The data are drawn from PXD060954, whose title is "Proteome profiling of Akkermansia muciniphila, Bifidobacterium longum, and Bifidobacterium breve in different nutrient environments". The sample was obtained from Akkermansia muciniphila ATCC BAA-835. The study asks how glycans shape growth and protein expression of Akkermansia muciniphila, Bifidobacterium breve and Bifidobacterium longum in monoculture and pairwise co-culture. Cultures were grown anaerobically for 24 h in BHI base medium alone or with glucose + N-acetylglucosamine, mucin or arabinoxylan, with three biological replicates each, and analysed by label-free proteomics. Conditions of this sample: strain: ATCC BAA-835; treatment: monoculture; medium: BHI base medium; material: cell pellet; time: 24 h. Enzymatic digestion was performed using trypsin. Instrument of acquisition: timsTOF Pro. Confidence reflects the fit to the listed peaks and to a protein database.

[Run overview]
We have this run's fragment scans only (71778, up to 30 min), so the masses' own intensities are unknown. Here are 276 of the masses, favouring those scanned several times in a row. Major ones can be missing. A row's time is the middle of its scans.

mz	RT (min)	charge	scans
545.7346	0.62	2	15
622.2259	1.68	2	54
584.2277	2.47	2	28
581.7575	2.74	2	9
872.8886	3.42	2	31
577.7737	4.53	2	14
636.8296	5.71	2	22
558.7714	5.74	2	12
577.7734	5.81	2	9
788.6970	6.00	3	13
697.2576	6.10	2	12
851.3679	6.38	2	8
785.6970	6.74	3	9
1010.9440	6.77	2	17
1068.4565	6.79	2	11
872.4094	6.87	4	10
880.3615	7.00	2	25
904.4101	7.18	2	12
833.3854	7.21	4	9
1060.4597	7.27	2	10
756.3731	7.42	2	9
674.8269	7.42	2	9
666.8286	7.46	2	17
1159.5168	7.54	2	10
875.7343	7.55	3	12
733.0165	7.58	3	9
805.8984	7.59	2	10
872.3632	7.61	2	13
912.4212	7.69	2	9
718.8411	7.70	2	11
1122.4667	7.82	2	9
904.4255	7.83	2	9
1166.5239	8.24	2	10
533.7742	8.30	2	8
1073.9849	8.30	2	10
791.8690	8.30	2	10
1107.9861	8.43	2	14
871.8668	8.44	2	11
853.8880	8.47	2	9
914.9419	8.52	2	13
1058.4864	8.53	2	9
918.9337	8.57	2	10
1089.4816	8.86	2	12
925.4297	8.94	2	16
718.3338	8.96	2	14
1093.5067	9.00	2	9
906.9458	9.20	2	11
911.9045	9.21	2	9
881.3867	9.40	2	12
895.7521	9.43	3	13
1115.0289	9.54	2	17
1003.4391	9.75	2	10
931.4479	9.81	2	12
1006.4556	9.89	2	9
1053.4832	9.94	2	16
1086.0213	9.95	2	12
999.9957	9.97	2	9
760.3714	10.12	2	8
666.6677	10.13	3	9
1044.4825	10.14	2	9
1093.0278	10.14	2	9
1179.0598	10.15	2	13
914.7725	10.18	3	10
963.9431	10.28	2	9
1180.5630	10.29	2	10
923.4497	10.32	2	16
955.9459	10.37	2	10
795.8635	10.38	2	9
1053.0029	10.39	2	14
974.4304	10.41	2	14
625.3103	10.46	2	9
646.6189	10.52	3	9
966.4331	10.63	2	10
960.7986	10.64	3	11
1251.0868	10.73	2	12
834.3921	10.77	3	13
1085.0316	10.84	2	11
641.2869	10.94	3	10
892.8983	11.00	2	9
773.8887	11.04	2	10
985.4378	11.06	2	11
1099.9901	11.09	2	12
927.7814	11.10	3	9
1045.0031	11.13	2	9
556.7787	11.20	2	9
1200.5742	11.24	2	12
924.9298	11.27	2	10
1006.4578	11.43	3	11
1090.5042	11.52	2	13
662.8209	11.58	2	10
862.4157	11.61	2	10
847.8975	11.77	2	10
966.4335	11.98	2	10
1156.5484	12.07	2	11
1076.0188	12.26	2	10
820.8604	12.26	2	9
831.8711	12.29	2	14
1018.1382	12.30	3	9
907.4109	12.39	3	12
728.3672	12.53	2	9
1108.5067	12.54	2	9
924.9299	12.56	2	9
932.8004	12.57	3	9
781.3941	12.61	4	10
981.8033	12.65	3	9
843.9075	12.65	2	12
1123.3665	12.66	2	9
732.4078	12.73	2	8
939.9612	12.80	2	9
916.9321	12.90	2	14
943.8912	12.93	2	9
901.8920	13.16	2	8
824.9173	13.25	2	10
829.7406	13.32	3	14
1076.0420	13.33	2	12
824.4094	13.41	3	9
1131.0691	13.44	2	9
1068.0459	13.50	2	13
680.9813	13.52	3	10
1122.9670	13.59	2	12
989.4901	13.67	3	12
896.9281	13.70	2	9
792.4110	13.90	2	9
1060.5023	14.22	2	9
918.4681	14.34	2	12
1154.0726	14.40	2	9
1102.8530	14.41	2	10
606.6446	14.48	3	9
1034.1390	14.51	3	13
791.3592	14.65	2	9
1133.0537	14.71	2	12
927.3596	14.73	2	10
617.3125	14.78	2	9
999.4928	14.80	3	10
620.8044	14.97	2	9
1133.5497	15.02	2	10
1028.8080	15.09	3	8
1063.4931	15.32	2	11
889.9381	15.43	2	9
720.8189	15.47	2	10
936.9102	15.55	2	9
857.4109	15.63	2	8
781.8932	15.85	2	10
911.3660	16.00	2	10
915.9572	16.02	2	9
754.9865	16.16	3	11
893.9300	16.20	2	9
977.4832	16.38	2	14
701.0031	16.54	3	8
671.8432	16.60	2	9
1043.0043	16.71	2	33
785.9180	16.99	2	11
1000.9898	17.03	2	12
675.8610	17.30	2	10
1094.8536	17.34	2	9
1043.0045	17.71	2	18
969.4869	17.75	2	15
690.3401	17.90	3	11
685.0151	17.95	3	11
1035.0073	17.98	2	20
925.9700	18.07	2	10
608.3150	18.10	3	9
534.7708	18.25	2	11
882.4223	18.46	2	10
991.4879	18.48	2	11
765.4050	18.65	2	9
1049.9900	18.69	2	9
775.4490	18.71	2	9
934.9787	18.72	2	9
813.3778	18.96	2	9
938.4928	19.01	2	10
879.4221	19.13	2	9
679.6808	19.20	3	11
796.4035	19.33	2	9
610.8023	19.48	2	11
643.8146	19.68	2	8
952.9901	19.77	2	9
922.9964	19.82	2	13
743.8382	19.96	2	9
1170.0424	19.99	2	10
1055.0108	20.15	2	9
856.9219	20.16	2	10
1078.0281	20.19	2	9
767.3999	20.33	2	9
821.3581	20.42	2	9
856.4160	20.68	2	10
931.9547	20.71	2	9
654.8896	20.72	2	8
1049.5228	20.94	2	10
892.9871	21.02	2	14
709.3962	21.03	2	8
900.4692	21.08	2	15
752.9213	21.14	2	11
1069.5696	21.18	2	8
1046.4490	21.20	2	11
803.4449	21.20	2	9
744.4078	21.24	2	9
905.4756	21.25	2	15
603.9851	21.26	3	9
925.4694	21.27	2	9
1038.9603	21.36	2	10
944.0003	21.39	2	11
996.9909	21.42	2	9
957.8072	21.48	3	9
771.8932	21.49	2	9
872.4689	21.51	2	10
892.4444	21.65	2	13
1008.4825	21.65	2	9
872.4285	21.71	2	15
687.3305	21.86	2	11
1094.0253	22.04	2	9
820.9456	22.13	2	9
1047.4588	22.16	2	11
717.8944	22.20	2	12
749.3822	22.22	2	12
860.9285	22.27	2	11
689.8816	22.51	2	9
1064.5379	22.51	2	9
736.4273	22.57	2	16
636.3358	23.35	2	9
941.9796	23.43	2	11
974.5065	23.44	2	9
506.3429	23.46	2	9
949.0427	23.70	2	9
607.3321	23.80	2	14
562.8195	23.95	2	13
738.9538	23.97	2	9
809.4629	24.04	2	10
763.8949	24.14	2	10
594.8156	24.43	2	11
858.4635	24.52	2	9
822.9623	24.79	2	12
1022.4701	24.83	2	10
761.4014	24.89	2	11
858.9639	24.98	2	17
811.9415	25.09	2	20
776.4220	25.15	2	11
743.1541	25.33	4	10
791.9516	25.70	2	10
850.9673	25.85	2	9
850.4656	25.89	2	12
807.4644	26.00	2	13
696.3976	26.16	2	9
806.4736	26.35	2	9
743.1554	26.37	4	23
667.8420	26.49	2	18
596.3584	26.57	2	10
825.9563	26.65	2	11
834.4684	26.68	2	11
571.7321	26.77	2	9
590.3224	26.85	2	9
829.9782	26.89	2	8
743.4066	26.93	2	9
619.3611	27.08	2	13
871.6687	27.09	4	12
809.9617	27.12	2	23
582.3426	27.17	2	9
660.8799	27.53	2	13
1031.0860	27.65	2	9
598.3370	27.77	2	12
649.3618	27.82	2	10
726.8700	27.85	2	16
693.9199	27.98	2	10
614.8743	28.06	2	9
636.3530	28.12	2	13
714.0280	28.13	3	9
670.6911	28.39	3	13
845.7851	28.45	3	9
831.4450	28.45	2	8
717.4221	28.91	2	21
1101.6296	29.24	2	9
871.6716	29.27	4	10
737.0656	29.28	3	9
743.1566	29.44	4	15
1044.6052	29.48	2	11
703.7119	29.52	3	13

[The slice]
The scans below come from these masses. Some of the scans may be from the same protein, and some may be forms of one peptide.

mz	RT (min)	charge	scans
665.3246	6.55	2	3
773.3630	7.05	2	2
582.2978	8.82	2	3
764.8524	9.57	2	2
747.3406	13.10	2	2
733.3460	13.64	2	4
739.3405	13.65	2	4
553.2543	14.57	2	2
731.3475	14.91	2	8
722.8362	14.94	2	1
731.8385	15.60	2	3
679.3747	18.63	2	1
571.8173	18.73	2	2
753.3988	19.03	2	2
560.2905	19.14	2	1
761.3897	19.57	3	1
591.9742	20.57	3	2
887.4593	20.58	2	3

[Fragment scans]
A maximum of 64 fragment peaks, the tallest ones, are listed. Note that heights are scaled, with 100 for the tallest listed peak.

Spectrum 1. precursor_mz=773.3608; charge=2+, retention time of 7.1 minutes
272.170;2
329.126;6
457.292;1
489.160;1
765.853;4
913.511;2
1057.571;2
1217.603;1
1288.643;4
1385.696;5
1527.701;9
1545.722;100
Call: C[+57.0215]PAC[+57.0215]GSSQQLGKPR
Estimated confidence: confident
Lower-ranked matches: n/a
Peak assignments:
272.170;2 [y2]
329.126;6 [b3]
457.292;1 [y4]
489.160;1 [b4]
765.853;4 [?]
913.511;2 [y8]
1057.571;2 [y10]
1217.603;1 [y11]
1288.643;4 [y12]
1385.696;5 [y13]
1527.701;9 [?]
1545.722;100 [precursor]

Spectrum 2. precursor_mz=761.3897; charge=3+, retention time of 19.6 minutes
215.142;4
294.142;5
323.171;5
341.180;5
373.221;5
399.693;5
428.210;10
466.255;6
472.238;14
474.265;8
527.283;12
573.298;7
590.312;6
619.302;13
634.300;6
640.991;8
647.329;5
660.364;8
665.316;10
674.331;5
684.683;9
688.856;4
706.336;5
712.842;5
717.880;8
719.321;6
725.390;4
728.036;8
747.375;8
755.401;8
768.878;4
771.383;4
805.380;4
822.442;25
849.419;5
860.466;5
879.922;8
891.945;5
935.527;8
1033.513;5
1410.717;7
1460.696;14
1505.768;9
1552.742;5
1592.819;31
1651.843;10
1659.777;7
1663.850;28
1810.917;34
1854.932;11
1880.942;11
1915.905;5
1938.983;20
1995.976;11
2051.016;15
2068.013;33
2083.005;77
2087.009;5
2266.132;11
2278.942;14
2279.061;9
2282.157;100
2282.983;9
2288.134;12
Call: TLEQFASADPSTVLPELHQAK
Estimated confidence: confident
Lower-ranked matches: n/a
Peak assignments:
215.142;4 [b2]
294.142;5 [?]
323.171;5 [?]
341.180;5 [?]
373.221;5 [?]
399.693;5 [?]
428.210;10 [?]
466.255;6 [?]
472.238;14 [b4]
474.265;8 [?]
527.283;12 [?]
573.298;7 [?]
590.312;6 [?]
619.302;13 [b5]
634.300;6 [?]
640.991;8 [?]
647.329;5 [?]
660.364;8 [y12^2+]
665.316;10 [?]
674.331;5 [?]
684.683;9 [?]
688.856;4 [?]
706.336;5 [?]
712.842;5 [?]
717.880;8 [y13^2+]
719.321;6 [?]
725.390;4 [y6]
728.036;8 [?]
747.375;8 [?]
755.401;8 [?]
768.878;4 [?]
771.383;4 [?]
805.380;4 [?]
822.442;25 [y7]
849.419;5 [?]
860.466;5 [?]
879.922;8 [?]
891.945;5 [?]
935.527;8 [y8]
1033.513;5 [?]
1410.717;7 [?]
1460.696;14 [?]
1505.768;9 [y14]
1552.742;5 [?]
1592.819;31 [y15]
1651.843;10 [?]
1659.777;7 [?]
1663.850;28 [y16]
1810.917;34 [y17]
1854.932;11 [?]
1880.942;11 [?]
1915.905;5 [?]
1938.983;20 [y18]
1995.976;11 [?]
2051.016;15 [y19-NH3]
2068.013;33 [y19]
2083.005;77 [?]
2087.009;5 [?]
2266.132;11 [?]
2278.942;14 [?]
2279.061;9 [?]
2282.157;100 [precursor]
2282.983;9 [?]
2288.134;12 [?]
Probably mixed in: TVSDVEELGHVDAALLC[+57.0215]TPTR [z=3] - 474.265 y4 | 747.375 y6 | 860.466 y7 | 1410.717 y13 | 1880.942 y17 | 1995.976 y18 | 2083.005 y19

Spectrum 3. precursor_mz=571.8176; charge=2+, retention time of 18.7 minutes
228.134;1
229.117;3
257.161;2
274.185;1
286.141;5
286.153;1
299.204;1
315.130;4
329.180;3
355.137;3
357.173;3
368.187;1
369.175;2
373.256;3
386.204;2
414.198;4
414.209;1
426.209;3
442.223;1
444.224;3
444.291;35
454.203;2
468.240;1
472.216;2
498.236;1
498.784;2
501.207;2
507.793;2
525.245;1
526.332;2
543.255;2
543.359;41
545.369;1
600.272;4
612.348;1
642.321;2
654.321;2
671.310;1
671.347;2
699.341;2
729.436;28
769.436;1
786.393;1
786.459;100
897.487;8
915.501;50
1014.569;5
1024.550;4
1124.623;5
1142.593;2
Call: GAVEGWVAVVR
Estimated confidence: confident
Lower-ranked matches: n/a
Peak assignments:
228.134;1 [b3]
229.117;3 [VE internal]
257.161;2 [y2-NH3]
274.185;1 [y2]
286.141;5 [VEG internal]
286.153;1 [WV internal]
299.204;1 [?]
315.130;4 [?]
329.180;3 [a4]
355.137;3 [?]
357.173;3 [b4]
368.187;1 [?]
369.175;2 [?]
373.256;3 [y3]
386.204;2 [a5]
414.198;4 [b5]
414.209;1 [GWVA internal]
426.209;3 [?]
442.223;1 [?]
444.224;3 [?]
444.291;35 [y4]
454.203;2 [?]
468.240;1 [?]
472.216;2 [VEGW internal]
498.236;1 [?]
498.784;2 [y9-H2O^2+]
501.207;2 [?]
507.793;2 [y9^2+]
525.245;1 [?]
526.332;2 [y5-NH3]
543.255;2 [?]
543.359;41 [y5]
545.369;1 [?]
600.272;4 [b6]
612.348;1 [?]
642.321;2 [?]
654.321;2 [?]
671.310;1 [?]
671.347;2 [a7]
699.341;2 [b7]
729.436;28 [y6]
769.436;1 [y7-NH3]
786.393;1 [?]
786.459;100 [y7]
897.487;8 [y8-H2O]
915.501;50 [y8]
1014.569;5 [y9]
1024.550;4 [?]
1124.623;5 [?]
1142.593;2 [?]

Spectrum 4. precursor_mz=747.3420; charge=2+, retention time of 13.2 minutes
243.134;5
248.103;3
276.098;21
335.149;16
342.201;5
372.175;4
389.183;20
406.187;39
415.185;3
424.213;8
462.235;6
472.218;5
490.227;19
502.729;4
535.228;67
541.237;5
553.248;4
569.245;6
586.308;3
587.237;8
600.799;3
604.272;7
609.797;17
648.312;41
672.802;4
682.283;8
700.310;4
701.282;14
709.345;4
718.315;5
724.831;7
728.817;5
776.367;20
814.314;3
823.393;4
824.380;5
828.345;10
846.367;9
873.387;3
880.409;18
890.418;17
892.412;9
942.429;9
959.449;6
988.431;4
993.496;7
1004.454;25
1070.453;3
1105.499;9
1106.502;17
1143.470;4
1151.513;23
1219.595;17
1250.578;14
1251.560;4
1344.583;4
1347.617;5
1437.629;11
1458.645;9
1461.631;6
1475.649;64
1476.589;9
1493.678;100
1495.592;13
Call: GW[+31.9898]ITNNQIEAC[+57.0215]R
Estimated confidence: fairly confident
Lower-ranked matches: n/a
Peak assignments:
243.134;5 [IE internal]
248.103;3 [a2]
276.098;21 [b2]
335.149;16 [y2]
342.201;5 [?]
372.175;4 [?]
389.183;20 [b3]
406.187;39 [y3]
415.185;3 [?]
424.213;8 [?]
462.235;6 [a4]
472.218;5 [b4-H2O]
490.227;19 [b4]
502.729;4 [y8^2+]
535.228;67 [y4]
541.237;5 [?]
553.248;4 [y9^2+]
569.245;6 [?]
586.308;3 [?]
587.237;8 [b5-NH3]
600.799;3 [y10-H2O^2+]
604.272;7 [b5]
609.797;17 [y10^2+]
648.312;41 [y5]
672.802;4 [?]
682.283;8 [?]
700.310;4 [b6-H2O]
701.282;14 [b6-NH3]
709.345;4 [?]
718.315;5 [b6]
724.831;7 [?]
728.817;5 [?]
776.367;20 [y6]
814.314;3 [?]
823.393;4 [?]
824.380;5 [?]
828.345;10 [?]
846.367;9 [b7]
873.387;3 [y7-NH3]
880.409;18 [?]
890.418;17 [y7]
892.412;9 [?]
942.429;9 [b8-NH3]
959.449;6 [b8]
988.431;4 [?]
993.496;7 [?]
1004.454;25 [y8]
1070.453;3 [?]
1105.499;9 [y9]
1106.502;17 [?]
1143.470;4 [?]
1151.513;23 [?]
1219.595;17 [?]
1250.578;14 [?]
1251.560;4 [?]
1344.583;4 [?]
1347.617;5 [?]
1437.629;11 [?]
1458.645;9 [?]
1461.631;6 [?]
1475.649;64 [?]
1476.589;9 [?]
1493.678;100 [precursor]
1495.592;13 [?]

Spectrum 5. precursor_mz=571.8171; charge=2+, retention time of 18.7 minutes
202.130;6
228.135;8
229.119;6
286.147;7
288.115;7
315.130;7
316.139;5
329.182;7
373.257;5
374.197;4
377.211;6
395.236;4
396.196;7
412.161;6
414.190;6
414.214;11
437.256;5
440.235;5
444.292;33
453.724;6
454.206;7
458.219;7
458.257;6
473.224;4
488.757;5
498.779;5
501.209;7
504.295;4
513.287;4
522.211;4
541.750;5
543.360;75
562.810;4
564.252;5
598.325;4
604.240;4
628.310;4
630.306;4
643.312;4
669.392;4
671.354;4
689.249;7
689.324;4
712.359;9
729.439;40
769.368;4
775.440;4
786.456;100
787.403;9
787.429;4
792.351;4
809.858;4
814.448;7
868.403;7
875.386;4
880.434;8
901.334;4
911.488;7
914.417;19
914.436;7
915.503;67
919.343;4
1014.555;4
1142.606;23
Same precursor as scan 3 and at about the same time. Shared peaks include that scan's b5, y3, y4, y5, y6, y7, y8 and y9.
Call: GAVEGWVAVVR
Estimated confidence: confident
Lower-ranked matches: n/a
Peak assignments:
202.130;6 [?]
228.135;8 [b3]
229.119;6 [VE internal]
286.147;7 [?]
288.115;7 [?]
315.130;7 [?]
316.139;5 [?]
329.182;7 [?]
373.257;5 [y3]
374.197;4 [?]
377.211;6 [?]
395.236;4 [?]
396.196;7 [?]
412.161;6 [?]
414.190;6 [b5]
414.214;11 [GWVA internal]
437.256;5 [?]
440.235;5 [?]
444.292;33 [y4]
453.724;6 [?]
454.206;7 [?]
458.219;7 [?]
458.257;6 [y8^2+]
473.224;4 [?]
488.757;5 [?]
498.779;5 [y9-H2O^2+]
501.209;7 [?]
504.295;4 [?]
513.287;4 [?]
522.211;4 [?]
541.750;5 [?]
543.360;75 [y5]
562.810;4 [precursor-H2O^2+]
564.252;5 [?]
598.325;4 [?]
604.240;4 [?]
628.310;4 [?]
630.306;4 [?]
643.312;4 [?]
669.392;4 [?]
671.354;4 [?]
689.249;7 [?]
689.324;4 [?]
712.359;9 [?]
729.439;40 [y6]
769.368;4 [?]
775.440;4 [?]
786.456;100 [y7]
787.403;9 [?]
787.429;4 [?]
792.351;4 [?]
809.858;4 [?]
814.448;7 [?]
868.403;7 [?]
875.386;4 [?]
880.434;8 [?]
901.334;4 [?]
911.488;7 [?]
914.417;19 [?]
914.436;7 [?]
915.503;67 [y8]
919.343;4 [?]
1014.555;4 [y9]
1142.606;23 [?]

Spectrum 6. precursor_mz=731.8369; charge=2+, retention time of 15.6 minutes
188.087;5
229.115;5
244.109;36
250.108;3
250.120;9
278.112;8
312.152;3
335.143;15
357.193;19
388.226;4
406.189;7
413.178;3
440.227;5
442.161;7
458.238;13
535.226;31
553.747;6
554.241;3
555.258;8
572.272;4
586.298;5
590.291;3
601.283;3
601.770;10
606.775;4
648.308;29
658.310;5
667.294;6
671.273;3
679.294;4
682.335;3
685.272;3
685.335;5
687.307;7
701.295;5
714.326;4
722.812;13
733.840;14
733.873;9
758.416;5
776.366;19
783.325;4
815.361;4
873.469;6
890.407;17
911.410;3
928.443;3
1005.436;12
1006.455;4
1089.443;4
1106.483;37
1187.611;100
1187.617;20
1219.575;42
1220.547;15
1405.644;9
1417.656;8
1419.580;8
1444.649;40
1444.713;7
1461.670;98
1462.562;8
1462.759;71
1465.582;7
Against scan 4, the neutral mass is about 31.01 Da lighter. Shared peaks include scan 4's y2, y3, y4, y5, y6 and y7. Moved by the same mass: scan 4's b6 to 687.307, b7 to 815.361, b8 to 928.443.
Call: GWITN[+0.9840]NQIEAC[+57.0215]R
Estimated confidence: fairly confident
Lower-ranked matches: n/a
Peak assignments:
188.087;5 [?]
229.115;5 [?]
244.109;36 [b2]
250.108;3 [?]
250.120;9 [?]
278.112;8 [?]
312.152;3 [?]
335.143;15 [y2]
357.193;19 [b3]
388.226;4 [?]
406.189;7 [y3]
413.178;3 [?]
440.227;5 [b4-H2O]
442.161;7 [?]
458.238;13 [b4]
535.226;31 [y4]
553.747;6 [y9^2+]
554.241;3 [?]
555.258;8 [b5-H2O]
572.272;4 [?]
586.298;5 [?]
590.291;3 [?]
601.283;3 [y10-H2O^2+]
601.770;10 [y10-NH3^2+]
606.775;4 [?]
648.308;29 [y5]
658.310;5 [?]
667.294;6 [?]
671.273;3 [?]
679.294;4 [?]
682.335;3 [?]
685.272;3 [?]
685.335;5 [?]
687.307;7 [b6]
701.295;5 [?]
714.326;4 [?]
722.812;13 [?]
733.840;14 [?]
733.873;9 [?]
758.416;5 [?]
776.366;19 [y6]
783.325;4 [?]
815.361;4 [b7]
873.469;6 [?]
890.407;17 [y7]
911.410;3 [b8-NH3]
928.443;3 [b8]
1005.436;12 [y8]
1006.455;4 [?]
1089.443;4 [y9-NH3]
1106.483;37 [y9]
1187.611;100 [?]
1187.617;20 [?]
1219.575;42 [y10]
1220.547;15 [?]
1405.644;9 [y11]
1417.656;8 [?]
1419.580;8 [?]
1444.649;40 [?]
1444.713;7 [?]
1461.670;98 [?]
1462.562;8 [?]
1462.759;71 [?]
1465.582;7 [?]

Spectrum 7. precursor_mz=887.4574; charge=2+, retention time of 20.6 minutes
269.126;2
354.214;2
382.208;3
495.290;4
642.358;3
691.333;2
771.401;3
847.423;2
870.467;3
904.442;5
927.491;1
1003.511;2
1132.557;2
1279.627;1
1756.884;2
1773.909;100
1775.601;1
Call: PGNILFEVGGVTESQAR
Estimated confidence: confident
Lower-ranked matches: n/a
Peak assignments:
269.126;2 [b3]
354.214;2 [a4]
382.208;3 [b4]
495.290;4 [b5]
642.358;3 [b6]
691.333;2 [y6]
771.401;3 [b7]
847.423;2 [y8]
870.467;3 [b8]
904.442;5 [y9]
927.491;1 [b9]
1003.511;2 [y10]
1132.557;2 [y11]
1279.627;1 [y12]
1756.884;2 [?]
1773.909;100 [precursor]
1775.601;1 [?]

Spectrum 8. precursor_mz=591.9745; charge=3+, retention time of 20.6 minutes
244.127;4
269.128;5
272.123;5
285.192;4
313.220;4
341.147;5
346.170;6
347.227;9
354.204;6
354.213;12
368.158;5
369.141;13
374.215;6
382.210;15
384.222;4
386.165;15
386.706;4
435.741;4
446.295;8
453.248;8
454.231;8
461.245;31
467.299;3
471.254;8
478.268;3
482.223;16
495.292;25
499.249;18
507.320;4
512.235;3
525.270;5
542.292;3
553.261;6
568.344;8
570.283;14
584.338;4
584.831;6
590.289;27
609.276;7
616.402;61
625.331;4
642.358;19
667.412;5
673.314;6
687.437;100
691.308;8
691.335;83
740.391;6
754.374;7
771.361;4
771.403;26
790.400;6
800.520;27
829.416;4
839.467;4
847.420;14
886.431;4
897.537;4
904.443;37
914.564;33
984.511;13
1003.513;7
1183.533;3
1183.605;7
Same neutral mass as scan 7, in a different charge state and at about the same time. Shared peaks include scan 7's b4, b5, b6, b7, y6, y8, y9 and y10.
Call: PGNILFEVGGVTESQAR
Estimated confidence: confident
Lower-ranked matches: n/a
Peak assignments:
244.127;4 [?]
269.128;5 [b3]
272.123;5 [?]
285.192;4 [?]
313.220;4 [?]
341.147;5 [?]
346.170;6 [y6^2+]
347.227;9 [?]
354.204;6 [?]
354.213;12 [a4]
368.158;5 [?]
369.141;13 [?]
374.215;6 [y3]
382.210;15 [b4]
384.222;4 [?]
386.165;15 [?]
386.706;4 [y7-H2O^2+]
435.741;4 [?]
446.295;8 [?]
453.248;8 [?]
454.231;8 [?]
461.245;31 [y4]
467.299;3 [a5]
471.254;8 [?]
478.268;3 [b5-NH3]
482.223;16 [?]
495.292;25 [b5]
499.249;18 [?]
507.320;4 [?]
512.235;3 [?]
525.270;5 [?]
542.292;3 [?]
553.261;6 [?]
568.344;8 [?]
570.283;14 [?]
584.338;4 [?]
584.831;6 [?]
590.289;27 [y5]
609.276;7 [?]
616.402;61 [?]
625.331;4 [b6-NH3]
642.358;19 [b6]
667.412;5 [?]
673.314;6 [?]
687.437;100 [?]
691.308;8 [?]
691.335;83 [y6]
740.391;6 [?]
754.374;7 [b7-NH3]
771.361;4 [?]
771.403;26 [b7]
790.400;6 [y7]
800.520;27 [?]
829.416;4 [y8-H2O]
839.467;4 [?]
847.420;14 [y8]
886.431;4 [y9-H2O]
897.537;4 [?]
904.443;37 [y9]
914.564;33 [?]
984.511;13 [b10]
1003.513;7 [y10]
1183.533;3 [?]
1183.605;7 [?]

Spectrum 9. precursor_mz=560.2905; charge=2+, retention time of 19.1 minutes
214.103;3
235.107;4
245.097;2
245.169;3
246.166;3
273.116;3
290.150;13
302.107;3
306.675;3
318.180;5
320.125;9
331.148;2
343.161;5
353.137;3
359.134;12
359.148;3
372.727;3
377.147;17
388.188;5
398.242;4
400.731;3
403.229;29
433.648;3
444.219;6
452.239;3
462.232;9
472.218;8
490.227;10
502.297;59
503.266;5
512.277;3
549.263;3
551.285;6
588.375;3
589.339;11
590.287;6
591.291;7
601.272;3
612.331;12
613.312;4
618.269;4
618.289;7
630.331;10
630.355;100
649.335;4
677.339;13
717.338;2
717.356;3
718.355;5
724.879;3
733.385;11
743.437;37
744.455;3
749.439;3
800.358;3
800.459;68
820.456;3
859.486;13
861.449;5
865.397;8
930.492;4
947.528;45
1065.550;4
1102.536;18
Call: GDFGLQVLDR
Estimated confidence: confident
Lower-ranked matches: n/a
Peak assignments:
214.103;3 [?]
235.107;4 [?]
245.097;2 [?]
245.169;3 [?]
246.166;3 [?]
273.116;3 [y2-NH3]
290.150;13 [y2]
302.107;3 [?]
306.675;3 [y5-H2O^2+]
318.180;5 [FGL internal]
320.125;9 [b3]
331.148;2 [?]
343.161;5 [?]
353.137;3 [?]
359.134;12 [b4-H2O]
359.148;3 [?]
372.727;3 [?]
377.147;17 [b4]
388.188;5 [?]
398.242;4 [?]
400.731;3 [y7^2+]
403.229;29 [y3]
433.648;3 [?]
444.219;6 [?]
452.239;3 [?]
462.232;9 [a5]
472.218;8 [b5-H2O]
490.227;10 [b5]
502.297;59 [y4]
503.266;5 [?]
512.277;3 [?]
549.263;3 [?]
551.285;6 [precursor-H2O^2+]
588.375;3 [?]
589.339;11 [?]
590.287;6 [?]
591.291;7 [?]
601.272;3 [?]
612.331;12 [?]
613.312;4 [?]
618.269;4 [?]
618.289;7 [b6]
630.331;10 [?]
630.355;100 [y5]
649.335;4 [?]
677.339;13 [?]
717.338;2 [?]
717.356;3 [b7]
718.355;5 [?]
724.879;3 [?]
733.385;11 [?]
743.437;37 [y6]
744.455;3 [?]
749.439;3 [?]
800.358;3 [?]
800.459;68 [y7]
820.456;3 [?]
859.486;13 [?]
861.449;5 [?]
865.397;8 [?]
930.492;4 [y8-NH3]
947.528;45 [y8]
1065.550;4 [?]
1102.536;18 [?]

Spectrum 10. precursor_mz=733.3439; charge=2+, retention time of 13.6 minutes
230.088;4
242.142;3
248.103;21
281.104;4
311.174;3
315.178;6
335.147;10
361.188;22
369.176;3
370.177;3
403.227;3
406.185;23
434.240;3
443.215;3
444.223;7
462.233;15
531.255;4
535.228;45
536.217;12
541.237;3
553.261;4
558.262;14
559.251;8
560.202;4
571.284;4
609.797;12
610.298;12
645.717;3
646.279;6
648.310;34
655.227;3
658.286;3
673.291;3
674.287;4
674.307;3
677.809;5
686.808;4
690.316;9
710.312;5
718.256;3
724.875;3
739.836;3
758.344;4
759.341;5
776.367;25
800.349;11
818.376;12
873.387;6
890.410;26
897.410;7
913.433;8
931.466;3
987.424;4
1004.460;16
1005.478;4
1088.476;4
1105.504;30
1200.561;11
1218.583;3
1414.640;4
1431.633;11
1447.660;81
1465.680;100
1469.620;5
Relative to scan 6, the neutral mass is about 3.01 Da heavier. The peaks in common include scan 6's y2, y3, y4, y5, y6 and y7. Moved by the same mass: that scan's b6 to 690.316, b7 to 818.376, b8 to 931.466.
Call: GW[+3.9949]ITNNQIEAC[+57.0215]R
Estimated confidence: fairly confident
Lower-ranked matches: n/a
Peak assignments:
230.088;4 [b2-H2O]
242.142;3 [?]
248.103;21 [b2]
281.104;4 [?]
311.174;3 [?]
315.178;6 [?]
335.147;10 [y2]
361.188;22 [b3]
369.176;3 [?]
370.177;3 [?]
403.227;3 [?]
406.185;23 [y3]
434.240;3 [a4]
443.215;3 [?]
444.223;7 [b4-H2O]
462.233;15 [b4]
531.255;4 [?]
535.228;45 [y4]
536.217;12 [?]
541.237;3 [?]
553.261;4 [y9^2+]
558.262;14 [b5-H2O]
559.251;8 [b5-NH3]
560.202;4 [?]
571.284;4 [?]
609.797;12 [y10^2+]
610.298;12 [y10^2+ iso1]
645.717;3 [?]
646.279;6 [?]
648.310;34 [y5]
655.227;3 [?]
658.286;3 [?]
673.291;3 [b6-NH3]
674.287;4 [?]
674.307;3 [?]
677.809;5 [?]
686.808;4 [?]
690.316;9 [b6]
710.312;5 [?]
718.256;3 [?]
724.875;3 [?]
739.836;3 [?]
758.344;4 [?]
759.341;5 [y6-NH3]
776.367;25 [y6]
800.349;11 [?]
818.376;12 [b7]
873.387;6 [y7-NH3]
890.410;26 [y7]
897.410;7 [?]
913.433;8 [?]
931.466;3 [b8]
987.424;4 [y8-NH3]
1004.460;16 [y8]
1005.478;4 [?]
1088.476;4 [y9-NH3]
1105.504;30 [y9]
1200.561;11 [y10-H2O]
1218.583;3 [y10]
1414.640;4 [?]
1431.633;11 [?]
1447.660;81 [?]
1465.680;100 [precursor]
1469.620;5 [?]

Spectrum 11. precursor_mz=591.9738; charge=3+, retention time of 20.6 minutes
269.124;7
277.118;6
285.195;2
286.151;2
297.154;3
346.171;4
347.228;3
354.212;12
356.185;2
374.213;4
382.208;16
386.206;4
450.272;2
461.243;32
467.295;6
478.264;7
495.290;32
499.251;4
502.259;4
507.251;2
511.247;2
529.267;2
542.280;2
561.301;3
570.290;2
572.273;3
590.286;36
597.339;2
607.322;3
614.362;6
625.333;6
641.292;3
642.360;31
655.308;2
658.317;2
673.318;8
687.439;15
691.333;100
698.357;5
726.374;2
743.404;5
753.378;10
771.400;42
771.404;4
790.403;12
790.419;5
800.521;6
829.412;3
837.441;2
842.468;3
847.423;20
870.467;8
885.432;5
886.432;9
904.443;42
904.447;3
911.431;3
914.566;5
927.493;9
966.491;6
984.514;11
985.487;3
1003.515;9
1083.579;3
Same neutral mass as scan 7, at another charge and at about the same time. Recurring here: that scan's b6, b7, b8, b9, y6, y8, y9 and y10.
Call: PGNILFEVGGVTESQAR
Estimated confidence: confident
Lower-ranked matches: n/a
Peak assignments:
269.124;7 [b3]
277.118;6 [FE internal]
285.195;2 [?]
286.151;2 [?]
297.154;3 [?]
346.171;4 [y6^2+]
347.228;3 [?]
354.212;12 [a4]
356.185;2 [?]
374.213;4 [y3]
382.208;16 [b4]
386.206;4 [?]
450.272;2 [?]
461.243;32 [y4]
467.295;6 [a5]
478.264;7 [b5-NH3]
495.290;32 [b5]
499.251;4 [?]
502.259;4 [y10^2+]
507.251;2 [?]
511.247;2 [?]
529.267;2 [?]
542.280;2 [?]
561.301;3 [?]
570.290;2 [?]
572.273;3 [y5-H2O]
590.286;36 [y5]
597.339;2 [?]
607.322;3 [?]
614.362;6 [a6]
625.333;6 [b6-NH3]
641.292;3 [?]
642.360;31 [b6]
655.308;2 [?]
658.317;2 [?]
673.318;8 [y6-H2O]
687.439;15 [?]
691.333;100 [y6]
698.357;5 [?]
726.374;2 [?]
743.404;5 [a7]
753.378;10 [?]
771.400;42 [?]
771.404;4 [b7]
790.403;12 [y7]
790.419;5 [?]
800.521;6 [?]
829.412;3 [y8-H2O]
837.441;2 [?]
842.468;3 [?]
847.423;20 [y8]
870.467;8 [b8]
885.432;5 [?]
886.432;9 [y9-H2O]
904.443;42 [?]
904.447;3 [y9]
911.431;3 [?]
914.566;5 [?]
927.493;9 [b9]
966.491;6 [b10-H2O]
984.514;11 [b10]
985.487;3 [?]
1003.515;9 [y10]
1083.579;3 [b11]

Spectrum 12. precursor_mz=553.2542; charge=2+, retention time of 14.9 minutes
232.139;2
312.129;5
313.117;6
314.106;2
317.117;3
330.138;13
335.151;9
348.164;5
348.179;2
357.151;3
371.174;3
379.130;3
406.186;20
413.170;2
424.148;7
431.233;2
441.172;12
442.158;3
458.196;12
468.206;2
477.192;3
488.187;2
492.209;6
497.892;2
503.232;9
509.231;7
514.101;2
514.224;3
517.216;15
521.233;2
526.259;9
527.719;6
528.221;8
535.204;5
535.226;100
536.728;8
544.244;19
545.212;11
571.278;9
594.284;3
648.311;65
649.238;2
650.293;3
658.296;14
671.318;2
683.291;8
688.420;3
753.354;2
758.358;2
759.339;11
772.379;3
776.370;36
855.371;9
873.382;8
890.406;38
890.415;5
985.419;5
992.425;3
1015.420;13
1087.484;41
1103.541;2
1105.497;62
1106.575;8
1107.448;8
Against scan 6, this peptide measures about 357.17 Da lighter. The peaks in common include scan 6's y2, y3, y4, y5, y6 and y7. Shifted by that mass: scan 6's b6 to 330.138 (b3 here), b7 to 458.196 (b4 here), b8 to 571.278 (b5 here).
Call: TNNQIEAC[+57.0215]R
Estimated confidence: confident
Lower-ranked matches: n/a
Peak assignments:
232.139;2 [?]
312.129;5 [b3-H2O]
313.117;6 [b3-NH3]
314.106;2 [?]
317.117;3 [?]
330.138;13 [b3]
335.151;9 [y2]
348.164;5 [?]
348.179;2 [?]
357.151;3 [NNQ internal]
371.174;3 [?]
379.130;3 [?]
406.186;20 [y3]
413.170;2 [?]
424.148;7 [?]
431.233;2 [?]
441.172;12 [b4-NH3]
442.158;3 [?]
458.196;12 [b4]
468.206;2 [?]
477.192;3 [?]
488.187;2 [?]
492.209;6 [?]
497.892;2 [?]
503.232;9 [?]
509.231;7 [?]
514.101;2 [?]
514.224;3 [?]
517.216;15 [y4-H2O]
521.233;2 [?]
526.259;9 [?]
527.719;6 [?]
528.221;8 [?]
535.204;5 [?]
535.226;100 [y4]
536.728;8 [?]
544.244;19 [precursor-H2O^2+]
545.212;11 [?]
571.278;9 [b5]
594.284;3 [?]
648.311;65 [y5]
649.238;2 [?]
650.293;3 [?]
658.296;14 [?]
671.318;2 [?]
683.291;8 [b6-NH3]
688.420;3 [?]
753.354;2 [b7-H2O]
758.358;2 [y6-H2O]
759.339;11 [y6-NH3]
772.379;3 [?]
776.370;36 [y6]
855.371;9 [?]
873.382;8 [y7-NH3]
890.406;38 [?]
890.415;5 [y7]
985.419;5 [?]
992.425;3 [?]
1015.420;13 [?]
1087.484;41 [?]
1103.541;2 [?]
1105.497;62 [precursor]
1106.575;8 [?]
1107.448;8 [?]

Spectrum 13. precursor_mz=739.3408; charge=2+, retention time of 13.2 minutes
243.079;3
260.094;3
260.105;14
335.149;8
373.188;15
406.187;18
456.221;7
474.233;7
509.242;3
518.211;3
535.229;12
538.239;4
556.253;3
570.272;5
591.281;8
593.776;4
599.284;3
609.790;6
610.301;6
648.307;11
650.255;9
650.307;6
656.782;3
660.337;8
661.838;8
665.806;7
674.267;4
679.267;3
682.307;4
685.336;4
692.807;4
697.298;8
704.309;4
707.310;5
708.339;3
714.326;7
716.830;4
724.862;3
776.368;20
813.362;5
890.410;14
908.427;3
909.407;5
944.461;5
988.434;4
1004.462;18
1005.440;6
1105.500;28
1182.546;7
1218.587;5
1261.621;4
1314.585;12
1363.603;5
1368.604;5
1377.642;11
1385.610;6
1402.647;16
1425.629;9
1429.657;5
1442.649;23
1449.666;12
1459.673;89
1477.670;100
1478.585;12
Relative to scan 10, the neutral mass is about 11.99 Da heavier. Shared peaks include that scan's y4, y5, y6, y7, y8, y9, y10 and y10^2+. Shifted by that mass: scan 10's b2 to 260.105, b3 to 373.188, b4 to 474.233.
Call: GW[+15.9949]ITNNQIEAC[+57.0215]R
Estimated confidence: leaning
Lower-ranked matches: n/a
Peak assignments:
243.079;3 [?]
260.094;3 [?]
260.105;14 [b2]
335.149;8 [y2]
373.188;15 [b3]
406.187;18 [y3]
456.221;7 [b4-H2O]
474.233;7 [b4]
509.242;3 [?]
518.211;3 [y4-NH3]
535.229;12 [y4]
538.239;4 [?]
556.253;3 [?]
570.272;5 [b5-H2O]
591.281;8 [?]
593.776;4 [?]
599.284;3 [?]
609.790;6 [y10^2+]
610.301;6 [?]
648.307;11 [y5]
650.255;9 [?]
650.307;6 [?]
656.782;3 [?]
660.337;8 [?]
661.838;8 [?]
665.806;7 [?]
674.267;4 [?]
679.267;3 [?]
682.307;4 [?]
685.336;4 [?]
692.807;4 [?]
697.298;8 [?]
704.309;4 [?]
707.310;5 [?]
708.339;3 [?]
714.326;7 [?]
716.830;4 [?]
724.862;3 [?]
776.368;20 [y6]
813.362;5 [b7-NH3]
890.410;14 [y7]
908.427;3 [?]
909.407;5 [?]
944.461;5 [?]
988.434;4 [?]
1004.462;18 [y8]
1005.440;6 [?]
1105.500;28 [y9]
1182.546;7 [?]
1218.587;5 [y10]
1261.621;4 [?]
1314.585;12 [?]
1363.603;5 [?]
1368.604;5 [?]
1377.642;11 [?]
1385.610;6 [?]
1402.647;16 [y11-H2O]
1425.629;9 [?]
1429.657;5 [?]
1442.649;23 [?]
1449.666;12 [?]
1459.673;89 [?]
1477.670;100 [?]
1478.585;12 [?]

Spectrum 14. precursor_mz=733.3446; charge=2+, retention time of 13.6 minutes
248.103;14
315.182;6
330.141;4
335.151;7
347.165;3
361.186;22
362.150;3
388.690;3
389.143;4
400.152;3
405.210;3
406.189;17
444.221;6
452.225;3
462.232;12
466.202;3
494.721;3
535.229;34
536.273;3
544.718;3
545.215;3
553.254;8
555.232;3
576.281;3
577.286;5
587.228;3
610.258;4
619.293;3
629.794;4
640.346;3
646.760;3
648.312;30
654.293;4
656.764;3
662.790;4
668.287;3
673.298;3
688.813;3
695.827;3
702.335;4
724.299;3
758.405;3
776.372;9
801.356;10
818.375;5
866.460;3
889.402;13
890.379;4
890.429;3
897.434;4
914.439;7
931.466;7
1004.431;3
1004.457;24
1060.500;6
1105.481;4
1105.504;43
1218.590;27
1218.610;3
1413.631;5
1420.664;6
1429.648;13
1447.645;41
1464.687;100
Same precursor as scan 10 and at about the same time. The peaks in common include scan 10's y4, y5, y6, y7, y8, y9, y9^2+ and y10.
Call: GW[+3.9949]ITNNQIEAC[+57.0215]R
Estimated confidence: fairly confident
Lower-ranked matches: n/a
Peak assignments:
248.103;14 [b2]
315.182;6 [?]
330.141;4 [TNN internal]
335.151;7 [y2]
347.165;3 [?]
361.186;22 [b3]
362.150;3 [?]
388.690;3 [y6^2+]
389.143;4 [?]
400.152;3 [?]
405.210;3 [W[+3.9949]IT internal]
406.189;17 [y3]
444.221;6 [b4-H2O]
452.225;3 [?]
462.232;12 [b4]
466.202;3 [?]
494.721;3 [?]
535.229;34 [y4]
536.273;3 [?]
544.718;3 [?]
545.215;3 [?]
553.254;8 [y9^2+]
555.232;3 [?]
576.281;3 [b5]
577.286;5 [?]
587.228;3 [?]
610.258;4 [?]
619.293;3 [?]
629.794;4 [?]
640.346;3 [?]
646.760;3 [?]
648.312;30 [y5]
654.293;4 [?]
656.764;3 [?]
662.790;4 [?]
668.287;3 [?]
673.298;3 [b6-NH3]
688.813;3 [?]
695.827;3 [y11-H2O^2+]
702.335;4 [?]
724.299;3 [?]
758.405;3 [?]
776.372;9 [y6]
801.356;10 [b7-NH3]
818.375;5 [b7]
866.460;3 [?]
889.402;13 [?]
890.379;4 [?]
890.429;3 [y7]
897.434;4 [?]
914.439;7 [b8-NH3]
931.466;7 [b8]
1004.431;3 [?]
1004.457;24 [y8]
1060.500;6 [b9]
1105.481;4 [?]
1105.504;43 [y9]
1218.590;27 [y10]
1218.610;3 [?]
1413.631;5 [?]
1420.664;6 [?]
1429.648;13 [?]
1447.645;41 [?]
1464.687;100 [?]

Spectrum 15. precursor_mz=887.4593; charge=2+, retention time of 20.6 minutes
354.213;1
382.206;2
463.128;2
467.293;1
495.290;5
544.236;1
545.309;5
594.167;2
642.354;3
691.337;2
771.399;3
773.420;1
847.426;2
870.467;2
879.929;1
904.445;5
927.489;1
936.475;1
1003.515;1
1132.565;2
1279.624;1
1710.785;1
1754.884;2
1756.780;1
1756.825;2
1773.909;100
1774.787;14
Same neutral mass as scan 8, in a different charge state and at about the same time. Recurring here: scan 8's b4, b5, b6, b7, y6, y8, y9 and y10.
Call: PGNILFEVGGVTESQAR
Estimated confidence: fairly confident
Lower-ranked matches: n/a
Peak assignments:
354.213;1 [a4]
382.206;2 [b4]
463.128;2 [?]
467.293;1 [a5]
495.290;5 [b5]
544.236;1 [?]
545.309;5 [?]
594.167;2 [?]
642.354;3 [b6]
691.337;2 [y6]
771.399;3 [b7]
773.420;1 [?]
847.426;2 [y8]
870.467;2 [b8]
879.929;1 [?]
904.445;5 [y9]
927.489;1 [b9]
936.475;1 [?]
1003.515;1 [y10]
1132.565;2 [y11]
1279.624;1 [y12]
1710.785;1 [?]
1754.884;2 [?]
1756.780;1 [?]
1756.825;2 [?]
1773.909;100 [precursor]
1774.787;14 [?]

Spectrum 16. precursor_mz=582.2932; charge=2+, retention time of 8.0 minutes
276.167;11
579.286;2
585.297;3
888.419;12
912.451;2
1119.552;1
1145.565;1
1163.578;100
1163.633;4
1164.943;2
Call: SFTSRPPDTR
Estimated confidence: tentative
Lower-ranked matches: n/a
Peak assignments:
276.167;11 [y2]
579.286;2 [b5]
585.297;3 [y5]
888.419;12 [b8]
912.451;2 [y8-NH3]
1119.552;1 [?]
1145.565;1 [?]
1163.578;100 [precursor]
1163.633;4 [?]
1164.943;2 [?]

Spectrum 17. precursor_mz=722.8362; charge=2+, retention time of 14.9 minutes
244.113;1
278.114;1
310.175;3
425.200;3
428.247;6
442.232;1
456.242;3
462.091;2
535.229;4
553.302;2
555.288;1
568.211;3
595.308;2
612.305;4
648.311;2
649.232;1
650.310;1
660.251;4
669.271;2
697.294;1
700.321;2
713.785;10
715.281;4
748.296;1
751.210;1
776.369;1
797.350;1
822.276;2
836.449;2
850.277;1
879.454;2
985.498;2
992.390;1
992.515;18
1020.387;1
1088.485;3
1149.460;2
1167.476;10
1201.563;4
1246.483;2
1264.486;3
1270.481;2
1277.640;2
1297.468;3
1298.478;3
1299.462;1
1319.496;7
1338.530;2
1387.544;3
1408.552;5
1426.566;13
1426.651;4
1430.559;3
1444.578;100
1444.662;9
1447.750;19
Call: GWITN[-17.0265]NQIEAC[+57.0215]R
Estimated confidence: doubtful
Lower-ranked matches: GWITNN[-17.0265]QIEAC[+57.0215]R - doubtful
The fragments leave the site open.
Peak assignments for the first candidate:
244.113;1 [?]
278.114;1 [?]
310.175;3 [?]
425.200;3 [?]
428.247;6 [?]
442.232;1 [?]
456.242;3 [?]
462.091;2 [?]
535.229;4 [y4]
553.302;2 [?]
555.288;1 [?]
568.211;3 [?]
595.308;2 [?]
612.305;4 [?]
648.311;2 [y5]
649.232;1 [?]
650.310;1 [?]
660.251;4 [?]
669.271;2 [?]
697.294;1 [?]
700.321;2 [?]
713.785;10 [?]
715.281;4 [?]
748.296;1 [?]
751.210;1 [?]
776.369;1 [y6]
797.350;1 [b7]
822.276;2 [?]
836.449;2 [?]
850.277;1 [?]
879.454;2 [?]
985.498;2 [?]
992.390;1 [?]
992.515;18 [?]
1020.387;1 [?]
1088.485;3 [y9]
1149.460;2 [?]
1167.476;10 [?]
1201.563;4 [y10]
1246.483;2 [?]
1264.486;3 [?]
1270.481;2 [?]
1277.640;2 [?]
1297.468;3 [?]
1298.478;3 [?]
1299.462;1 [?]
1319.496;7 [?]
1338.530;2 [?]
1387.544;3 [?]
1408.552;5 [?]
1426.566;13 [?]
1426.651;4 [?]
1430.559;3 [?]
1444.578;100 [?]
1444.662;9 [precursor]
1447.750;19 [?]

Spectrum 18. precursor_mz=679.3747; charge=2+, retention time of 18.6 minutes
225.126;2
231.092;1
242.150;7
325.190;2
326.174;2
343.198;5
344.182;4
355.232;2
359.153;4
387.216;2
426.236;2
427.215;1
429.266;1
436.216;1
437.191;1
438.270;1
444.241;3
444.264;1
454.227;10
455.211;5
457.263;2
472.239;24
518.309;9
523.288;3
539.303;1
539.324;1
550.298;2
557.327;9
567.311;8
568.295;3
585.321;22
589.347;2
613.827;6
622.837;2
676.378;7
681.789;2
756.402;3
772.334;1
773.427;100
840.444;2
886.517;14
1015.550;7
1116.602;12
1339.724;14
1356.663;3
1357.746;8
Call: LQTEIPSAPVFR
Estimated confidence: confident
Lower-ranked matches: n/a
Peak assignments:
225.126;2 [b2-NH3]
231.092;1 [?]
242.150;7 [b2]
325.190;2 [b3-H2O]
326.174;2 [b3-NH3]
343.198;5 [b3]
344.182;4 [TEI internal]
355.232;2 [?]
359.153;4 [?]
387.216;2 [y7^2+]
426.236;2 [?]
427.215;1 [EIPS internal]
429.266;1 [?]
436.216;1 [?]
437.191;1 [?]
438.270;1 [?]
444.241;3 [a4]
444.264;1 [?]
454.227;10 [b4-H2O]
455.211;5 [b4-NH3]
457.263;2 [?]
472.239;24 [b4]
518.309;9 [y4]
523.288;3 [?]
539.303;1 [?]
539.324;1 [?]
550.298;2 [y10-NH3^2+]
557.327;9 [a5]
567.311;8 [b5-H2O]
568.295;3 [b5-NH3]
585.321;22 [b5]
589.347;2 [y5]
613.827;6 [y11-H2O^2+]
622.837;2 [y11^2+]
676.378;7 [y6]
681.789;2 [?]
756.402;3 [y7-NH3]
772.334;1 [?]
773.427;100 [y7]
840.444;2 [b8]
886.517;14 [y8]
1015.550;7 [y9]
1116.602;12 [y10]
1339.724;14 [?]
1356.663;3 [?]
1357.746;8 [precursor]

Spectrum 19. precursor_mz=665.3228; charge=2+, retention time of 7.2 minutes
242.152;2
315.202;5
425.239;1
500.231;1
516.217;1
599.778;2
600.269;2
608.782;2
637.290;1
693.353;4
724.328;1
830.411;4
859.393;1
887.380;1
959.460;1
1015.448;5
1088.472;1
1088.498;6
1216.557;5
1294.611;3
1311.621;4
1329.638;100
Call: LQEEHSYQPAK
Estimated confidence: confident
Lower-ranked matches: n/a
Peak assignments:
242.152;2 [b2]
315.202;5 [y3]
425.239;1 [?]
500.231;1 [b4]
516.217;1 [HSYQ internal]
599.778;2 [y10-H2O^2+]
600.269;2 [y10-NH3^2+]
608.782;2 [y10^2+]
637.290;1 [b5]
693.353;4 [y6]
724.328;1 [b6]
830.411;4 [y7]
859.393;1 [a7]
887.380;1 [b7]
959.460;1 [y8]
1015.448;5 [b8]
1088.472;1 [?]
1088.498;6 [y9]
1216.557;5 [y10]
1294.611;3 [?]
1311.621;4 [?]
1329.638;100 [precursor]

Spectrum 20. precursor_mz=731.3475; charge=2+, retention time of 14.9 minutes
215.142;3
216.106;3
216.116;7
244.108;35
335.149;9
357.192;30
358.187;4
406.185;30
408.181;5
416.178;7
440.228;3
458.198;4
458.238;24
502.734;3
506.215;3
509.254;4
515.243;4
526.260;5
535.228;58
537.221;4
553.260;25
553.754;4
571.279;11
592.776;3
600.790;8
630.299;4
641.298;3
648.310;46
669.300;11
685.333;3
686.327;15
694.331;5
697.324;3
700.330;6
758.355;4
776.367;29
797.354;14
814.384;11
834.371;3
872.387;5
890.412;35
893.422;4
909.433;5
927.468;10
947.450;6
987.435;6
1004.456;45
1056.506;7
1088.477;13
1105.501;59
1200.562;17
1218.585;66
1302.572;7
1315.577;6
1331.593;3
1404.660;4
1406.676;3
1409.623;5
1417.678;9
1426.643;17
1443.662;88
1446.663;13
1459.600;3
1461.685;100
Compared with scan 6, this peptide measures about 0.98 Da lighter. The peaks in common include that scan's b3, b4, y2, y3, y4, y5, y6 and y7. Moved by the same mass: that scan's b6 to 686.327, b7 to 814.384, b8 to 927.468, y8 to 1004.456, y9 to 1105.501.
Call: GWITNNQIEAC[+57.0215]R
Estimated confidence: confident
Lower-ranked matches: n/a
Peak assignments:
215.142;3 [?]
216.106;3 [?]
216.116;7 [a2]
244.108;35 [b2]
335.149;9 [y2]
357.192;30 [b3]
358.187;4 [?]
406.185;30 [y3]
408.181;5 [?]
416.178;7 [?]
440.228;3 [b4-H2O]
458.198;4 [TNNQ internal]
458.238;24 [b4]
502.734;3 [y8^2+]
506.215;3 [?]
509.254;4 [?]
515.243;4 [?]
526.260;5 [?]
535.228;58 [y4]
537.221;4 [?]
553.260;25 [y9^2+]
553.754;4 [?]
571.279;11 [?]
592.776;3 [?]
600.790;8 [y10-H2O^2+]
630.299;4 [y5-H2O]
641.298;3 [?]
648.310;46 [y5]
669.300;11 [b6-NH3]
685.333;3 [?]
686.327;15 [b6]
694.331;5 [y11-NH3^2+]
697.324;3 [?]
700.330;6 [?]
758.355;4 [y6-H2O]
776.367;29 [y6]
797.354;14 [b7-NH3]
814.384;11 [b7]
834.371;3 [?]
872.387;5 [?]
890.412;35 [y7]
893.422;4 [?]
909.433;5 [?]
927.468;10 [b8]
947.450;6 [?]
987.435;6 [y8-NH3]
1004.456;45 [y8]
1056.506;7 [b9]
1088.477;13 [y9-NH3]
1105.501;59 [y9]
1200.562;17 [y10-H2O]
1218.585;66 [y10]
1302.572;7 [?]
1315.577;6 [?]
1331.593;3 [?]
1404.660;4 [y11]
1406.676;3 [?]
1409.623;5 [?]
1417.678;9 [?]
1426.643;17 [?]
1443.662;88 [?]
1446.663;13 [?]
1459.600;3 [?]
1461.685;100 [precursor]
Probably mixed in: SEAQVIGDRDPQF [z=2] - 416.178 b4 | 515.243 b5 | 834.371 y7 | 947.450 y8

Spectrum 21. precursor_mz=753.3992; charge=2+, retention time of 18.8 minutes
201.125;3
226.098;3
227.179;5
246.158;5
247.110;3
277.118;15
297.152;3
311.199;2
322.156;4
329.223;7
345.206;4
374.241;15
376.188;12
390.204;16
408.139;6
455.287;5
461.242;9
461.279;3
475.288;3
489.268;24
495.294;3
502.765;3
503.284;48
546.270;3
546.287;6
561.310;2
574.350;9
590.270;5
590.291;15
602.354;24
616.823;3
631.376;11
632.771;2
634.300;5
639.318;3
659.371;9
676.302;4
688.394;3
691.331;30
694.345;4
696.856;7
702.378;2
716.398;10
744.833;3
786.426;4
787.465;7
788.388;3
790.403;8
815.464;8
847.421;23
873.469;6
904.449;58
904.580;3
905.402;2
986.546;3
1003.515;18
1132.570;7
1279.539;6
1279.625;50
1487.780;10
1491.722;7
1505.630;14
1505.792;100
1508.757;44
Against scan 11, this peptide measures about 268.12 Da lighter. The peaks in common include that scan's y4, y5, y6, y7, y8, y9 and y10. Moved by the same mass: that scan's b5 to 227.179 (b2 here), b6 to 374.241 (b3 here), b7 to 503.284 (b4 here), b8 to 602.354 (b5 here), b9 to 659.371 (b6 here).
Call: ILFEVGGVTESQAR
Estimated confidence: confident
Lower-ranked matches: n/a
Peak assignments:
201.125;3 [?]
226.098;3 [?]
227.179;5 [b2]
246.158;5 [y2]
247.110;3 [?]
277.118;15 [FE internal]
297.152;3 [?]
311.199;2 [?]
322.156;4 [?]
329.223;7 [?]
345.206;4 [?]
374.241;15 [b3]
376.188;12 [FEV internal]
390.204;16 [LFE internal]
408.139;6 [?]
455.287;5 [?]
461.242;9 [y4]
461.279;3 [?]
475.288;3 [a4]
489.268;24 [LFEV internal]
495.294;3 [?]
502.765;3 [?]
503.284;48 [b4]
546.270;3 [?]
546.287;6 [?]
561.310;2 [?]
574.350;9 [?]
590.270;5 [?]
590.291;15 [y5]
602.354;24 [b5]
616.823;3 [?]
631.376;11 [a6]
632.771;2 [?]
634.300;5 [?]
639.318;3 [?]
659.371;9 [b6]
676.302;4 [?]
688.394;3 [?]
691.331;30 [y6]
694.345;4 [?]
696.856;7 [y13^2+]
702.378;2 [?]
716.398;10 [b7]
744.833;3 [?]
786.426;4 [?]
787.465;7 [a8]
788.388;3 [?]
790.403;8 [y7]
815.464;8 [b8]
847.421;23 [y8]
873.469;6 [?]
904.449;58 [y9]
904.580;3 [?]
905.402;2 [?]
986.546;3 [?]
1003.515;18 [y10]
1132.570;7 [b11]
1279.539;6 [?]
1279.625;50 [y12]
1487.780;10 [?]
1491.722;7 [?]
1505.630;14 [?]
1505.792;100 [precursor]
1508.757;44 [?]

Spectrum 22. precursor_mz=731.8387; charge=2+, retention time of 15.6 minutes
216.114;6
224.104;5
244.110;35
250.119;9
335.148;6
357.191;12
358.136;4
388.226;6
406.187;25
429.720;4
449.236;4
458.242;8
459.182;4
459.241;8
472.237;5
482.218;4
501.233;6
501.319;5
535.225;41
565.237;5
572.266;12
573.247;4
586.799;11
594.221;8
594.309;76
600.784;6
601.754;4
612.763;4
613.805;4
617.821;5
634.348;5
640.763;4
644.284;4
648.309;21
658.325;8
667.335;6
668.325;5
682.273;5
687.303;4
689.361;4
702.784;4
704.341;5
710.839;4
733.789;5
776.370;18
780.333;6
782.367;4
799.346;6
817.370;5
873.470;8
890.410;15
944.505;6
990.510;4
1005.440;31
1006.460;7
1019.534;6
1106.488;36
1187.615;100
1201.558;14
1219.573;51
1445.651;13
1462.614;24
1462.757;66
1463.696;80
Same precursor as scan 6 and at about the same time. The peaks in common include scan 6's y3, y4, y5, y6, y7, y8, y9 and y10.
Call: GWITN[+0.9840]NQIEAC[+57.0215]R
Estimated confidence: confident
Lower-ranked matches: n/a
Peak assignments:
216.114;6 [a2]
224.104;5 [?]
244.110;35 [b2]
250.119;9 [?]
335.148;6 [y2]
357.191;12 [b3]
358.136;4 [N[+0.9840]NQ internal]
388.226;6 [?]
406.187;25 [y3]
429.720;4 [?]
449.236;4 [?]
458.242;8 [b4]
459.182;4 [TN[+0.9840]NQ internal]
459.241;8 [?]
472.237;5 [?]
482.218;4 [?]
501.233;6 [?]
501.319;5 [?]
535.225;41 [y4]
565.237;5 [?]
572.266;12 [?]
573.247;4 [?]
586.799;11 [?]
594.221;8 [?]
594.309;76 [?]
600.784;6 [?]
601.754;4 [?]
612.763;4 [?]
613.805;4 [?]
617.821;5 [?]
634.348;5 [?]
640.763;4 [?]
644.284;4 [?]
648.309;21 [y5]
658.325;8 [?]
667.335;6 [?]
668.325;5 [?]
682.273;5 [?]
687.303;4 [b6]
689.361;4 [?]
702.784;4 [?]
704.341;5 [?]
710.839;4 [?]
733.789;5 [?]
776.370;18 [y6]
780.333;6 [?]
782.367;4 [?]
799.346;6 [?]
817.370;5 [?]
873.470;8 [?]
890.410;15 [y7]
944.505;6 [?]
990.510;4 [?]
1005.440;31 [y8]
1006.460;7 [?]
1019.534;6 [?]
1106.488;36 [y9]
1187.615;100 [?]
1201.558;14 [y10-H2O]
1219.573;51 [y10]
1445.651;13 [?]
1462.614;24 [?]
1462.757;66 [?]
1463.696;80 [?]

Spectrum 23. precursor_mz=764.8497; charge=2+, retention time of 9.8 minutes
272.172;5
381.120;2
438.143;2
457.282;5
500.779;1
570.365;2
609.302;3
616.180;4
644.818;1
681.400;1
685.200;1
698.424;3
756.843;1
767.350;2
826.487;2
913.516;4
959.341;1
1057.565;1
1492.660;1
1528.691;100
Against scan 1, this peptide measures about 17.02 Da lighter. The peaks in common include that scan's y2, y4, y8 and y10.
Call: C[+39.9949]PAC[+57.0215]GSSQQLGKPR
Estimated confidence: leaning
Lower-ranked matches: n/a
Peak assignments:
272.172;5 [y2]
381.120;2 [?]
438.143;2 [?]
457.282;5 [y4]
500.779;1 [y9^2+]
570.365;2 [y5]
609.302;3 [y11^2+]
616.180;4 [b6]
644.818;1 [y12^2+]
681.400;1 [y6-NH3]
685.200;1 [b7-H2O]
698.424;3 [y6]
756.843;1 [?]
767.350;2 [?]
826.487;2 [y7]
913.516;4 [y8]
959.341;1 [b9]
1057.565;1 [y10]
1492.660;1 [?]
1528.691;100 [precursor]

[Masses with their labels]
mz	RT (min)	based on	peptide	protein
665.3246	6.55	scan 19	LQEEHSYQPAK	DUF4332 domain-containing protein (B2UMS8)
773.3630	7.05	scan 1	C[+57.0215]PAC[+57.0215]GSSQQLGKPR	DUF4332 domain-containing protein (B2UMS8)
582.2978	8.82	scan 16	SFTSRPPDTR (uncertain)	rplP, if the peptide is right
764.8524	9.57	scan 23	C[+39.9949]PAC[+57.0215]GSSQQLGKPR (uncertain)	DUF4332 domain-containing protein (B2UMS8), if the peptide is right
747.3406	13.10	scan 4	GW[+31.9898]ITNNQIEAC[+57.0215]R	rplP
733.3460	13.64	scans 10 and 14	GW[+3.9949]ITNNQIEAC[+57.0215]R	rplP
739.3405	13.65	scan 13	GW[+15.9949]ITNNQIEAC[+57.0215]R (uncertain)	rplP, if the peptide is right
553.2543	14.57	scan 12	TNNQIEAC[+57.0215]R	rplP
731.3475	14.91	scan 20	GWITNNQIEAC[+57.0215]R	rplP
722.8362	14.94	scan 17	GWITN[-17.0265]NQIEAC[+57.0215]R (only a guess)	rplP, if the peptide is right
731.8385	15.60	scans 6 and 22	GWITN[+0.9840]NQIEAC[+57.0215]R	rplP
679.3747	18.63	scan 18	LQTEIPSAPVFR	DUF4332 domain-containing protein (B2UMS8)
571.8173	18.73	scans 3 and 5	GAVEGWVAVVR	rplP
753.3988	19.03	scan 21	ILFEVGGVTESQAR	rplP
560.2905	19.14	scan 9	GDFGLQVLDR	rplP
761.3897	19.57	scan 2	TLEQFASADPSTVLPELHQAK	DUF4332 domain-containing protein (B2UMS8)
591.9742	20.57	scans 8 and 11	PGNILFEVGGVTESQAR	rplP
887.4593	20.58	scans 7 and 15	PGNILFEVGGVTESQAR	rplP

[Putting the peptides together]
- Scans 1, 2, 18 and 19: 4 peptides of DUF4332 domain-containing protein (Amuc_0292, B2UMS8). These scans cover residues 25-45, 50-61, 125-135 and 261-274 of its 280 residues. Scan 23 may belong here too.
- Scans 3, 4, 5, 6, 7, 8, 9, 10, 11, 12, 14, 15, 20, 21 and 22: 6 peptides of Large ribosomal subunit protein uL16 (rplP, B2UMT2). These scans cover residues 31-52 and 89-116 of its 140 residues. Scans 13, 16 and 17 may belong here too.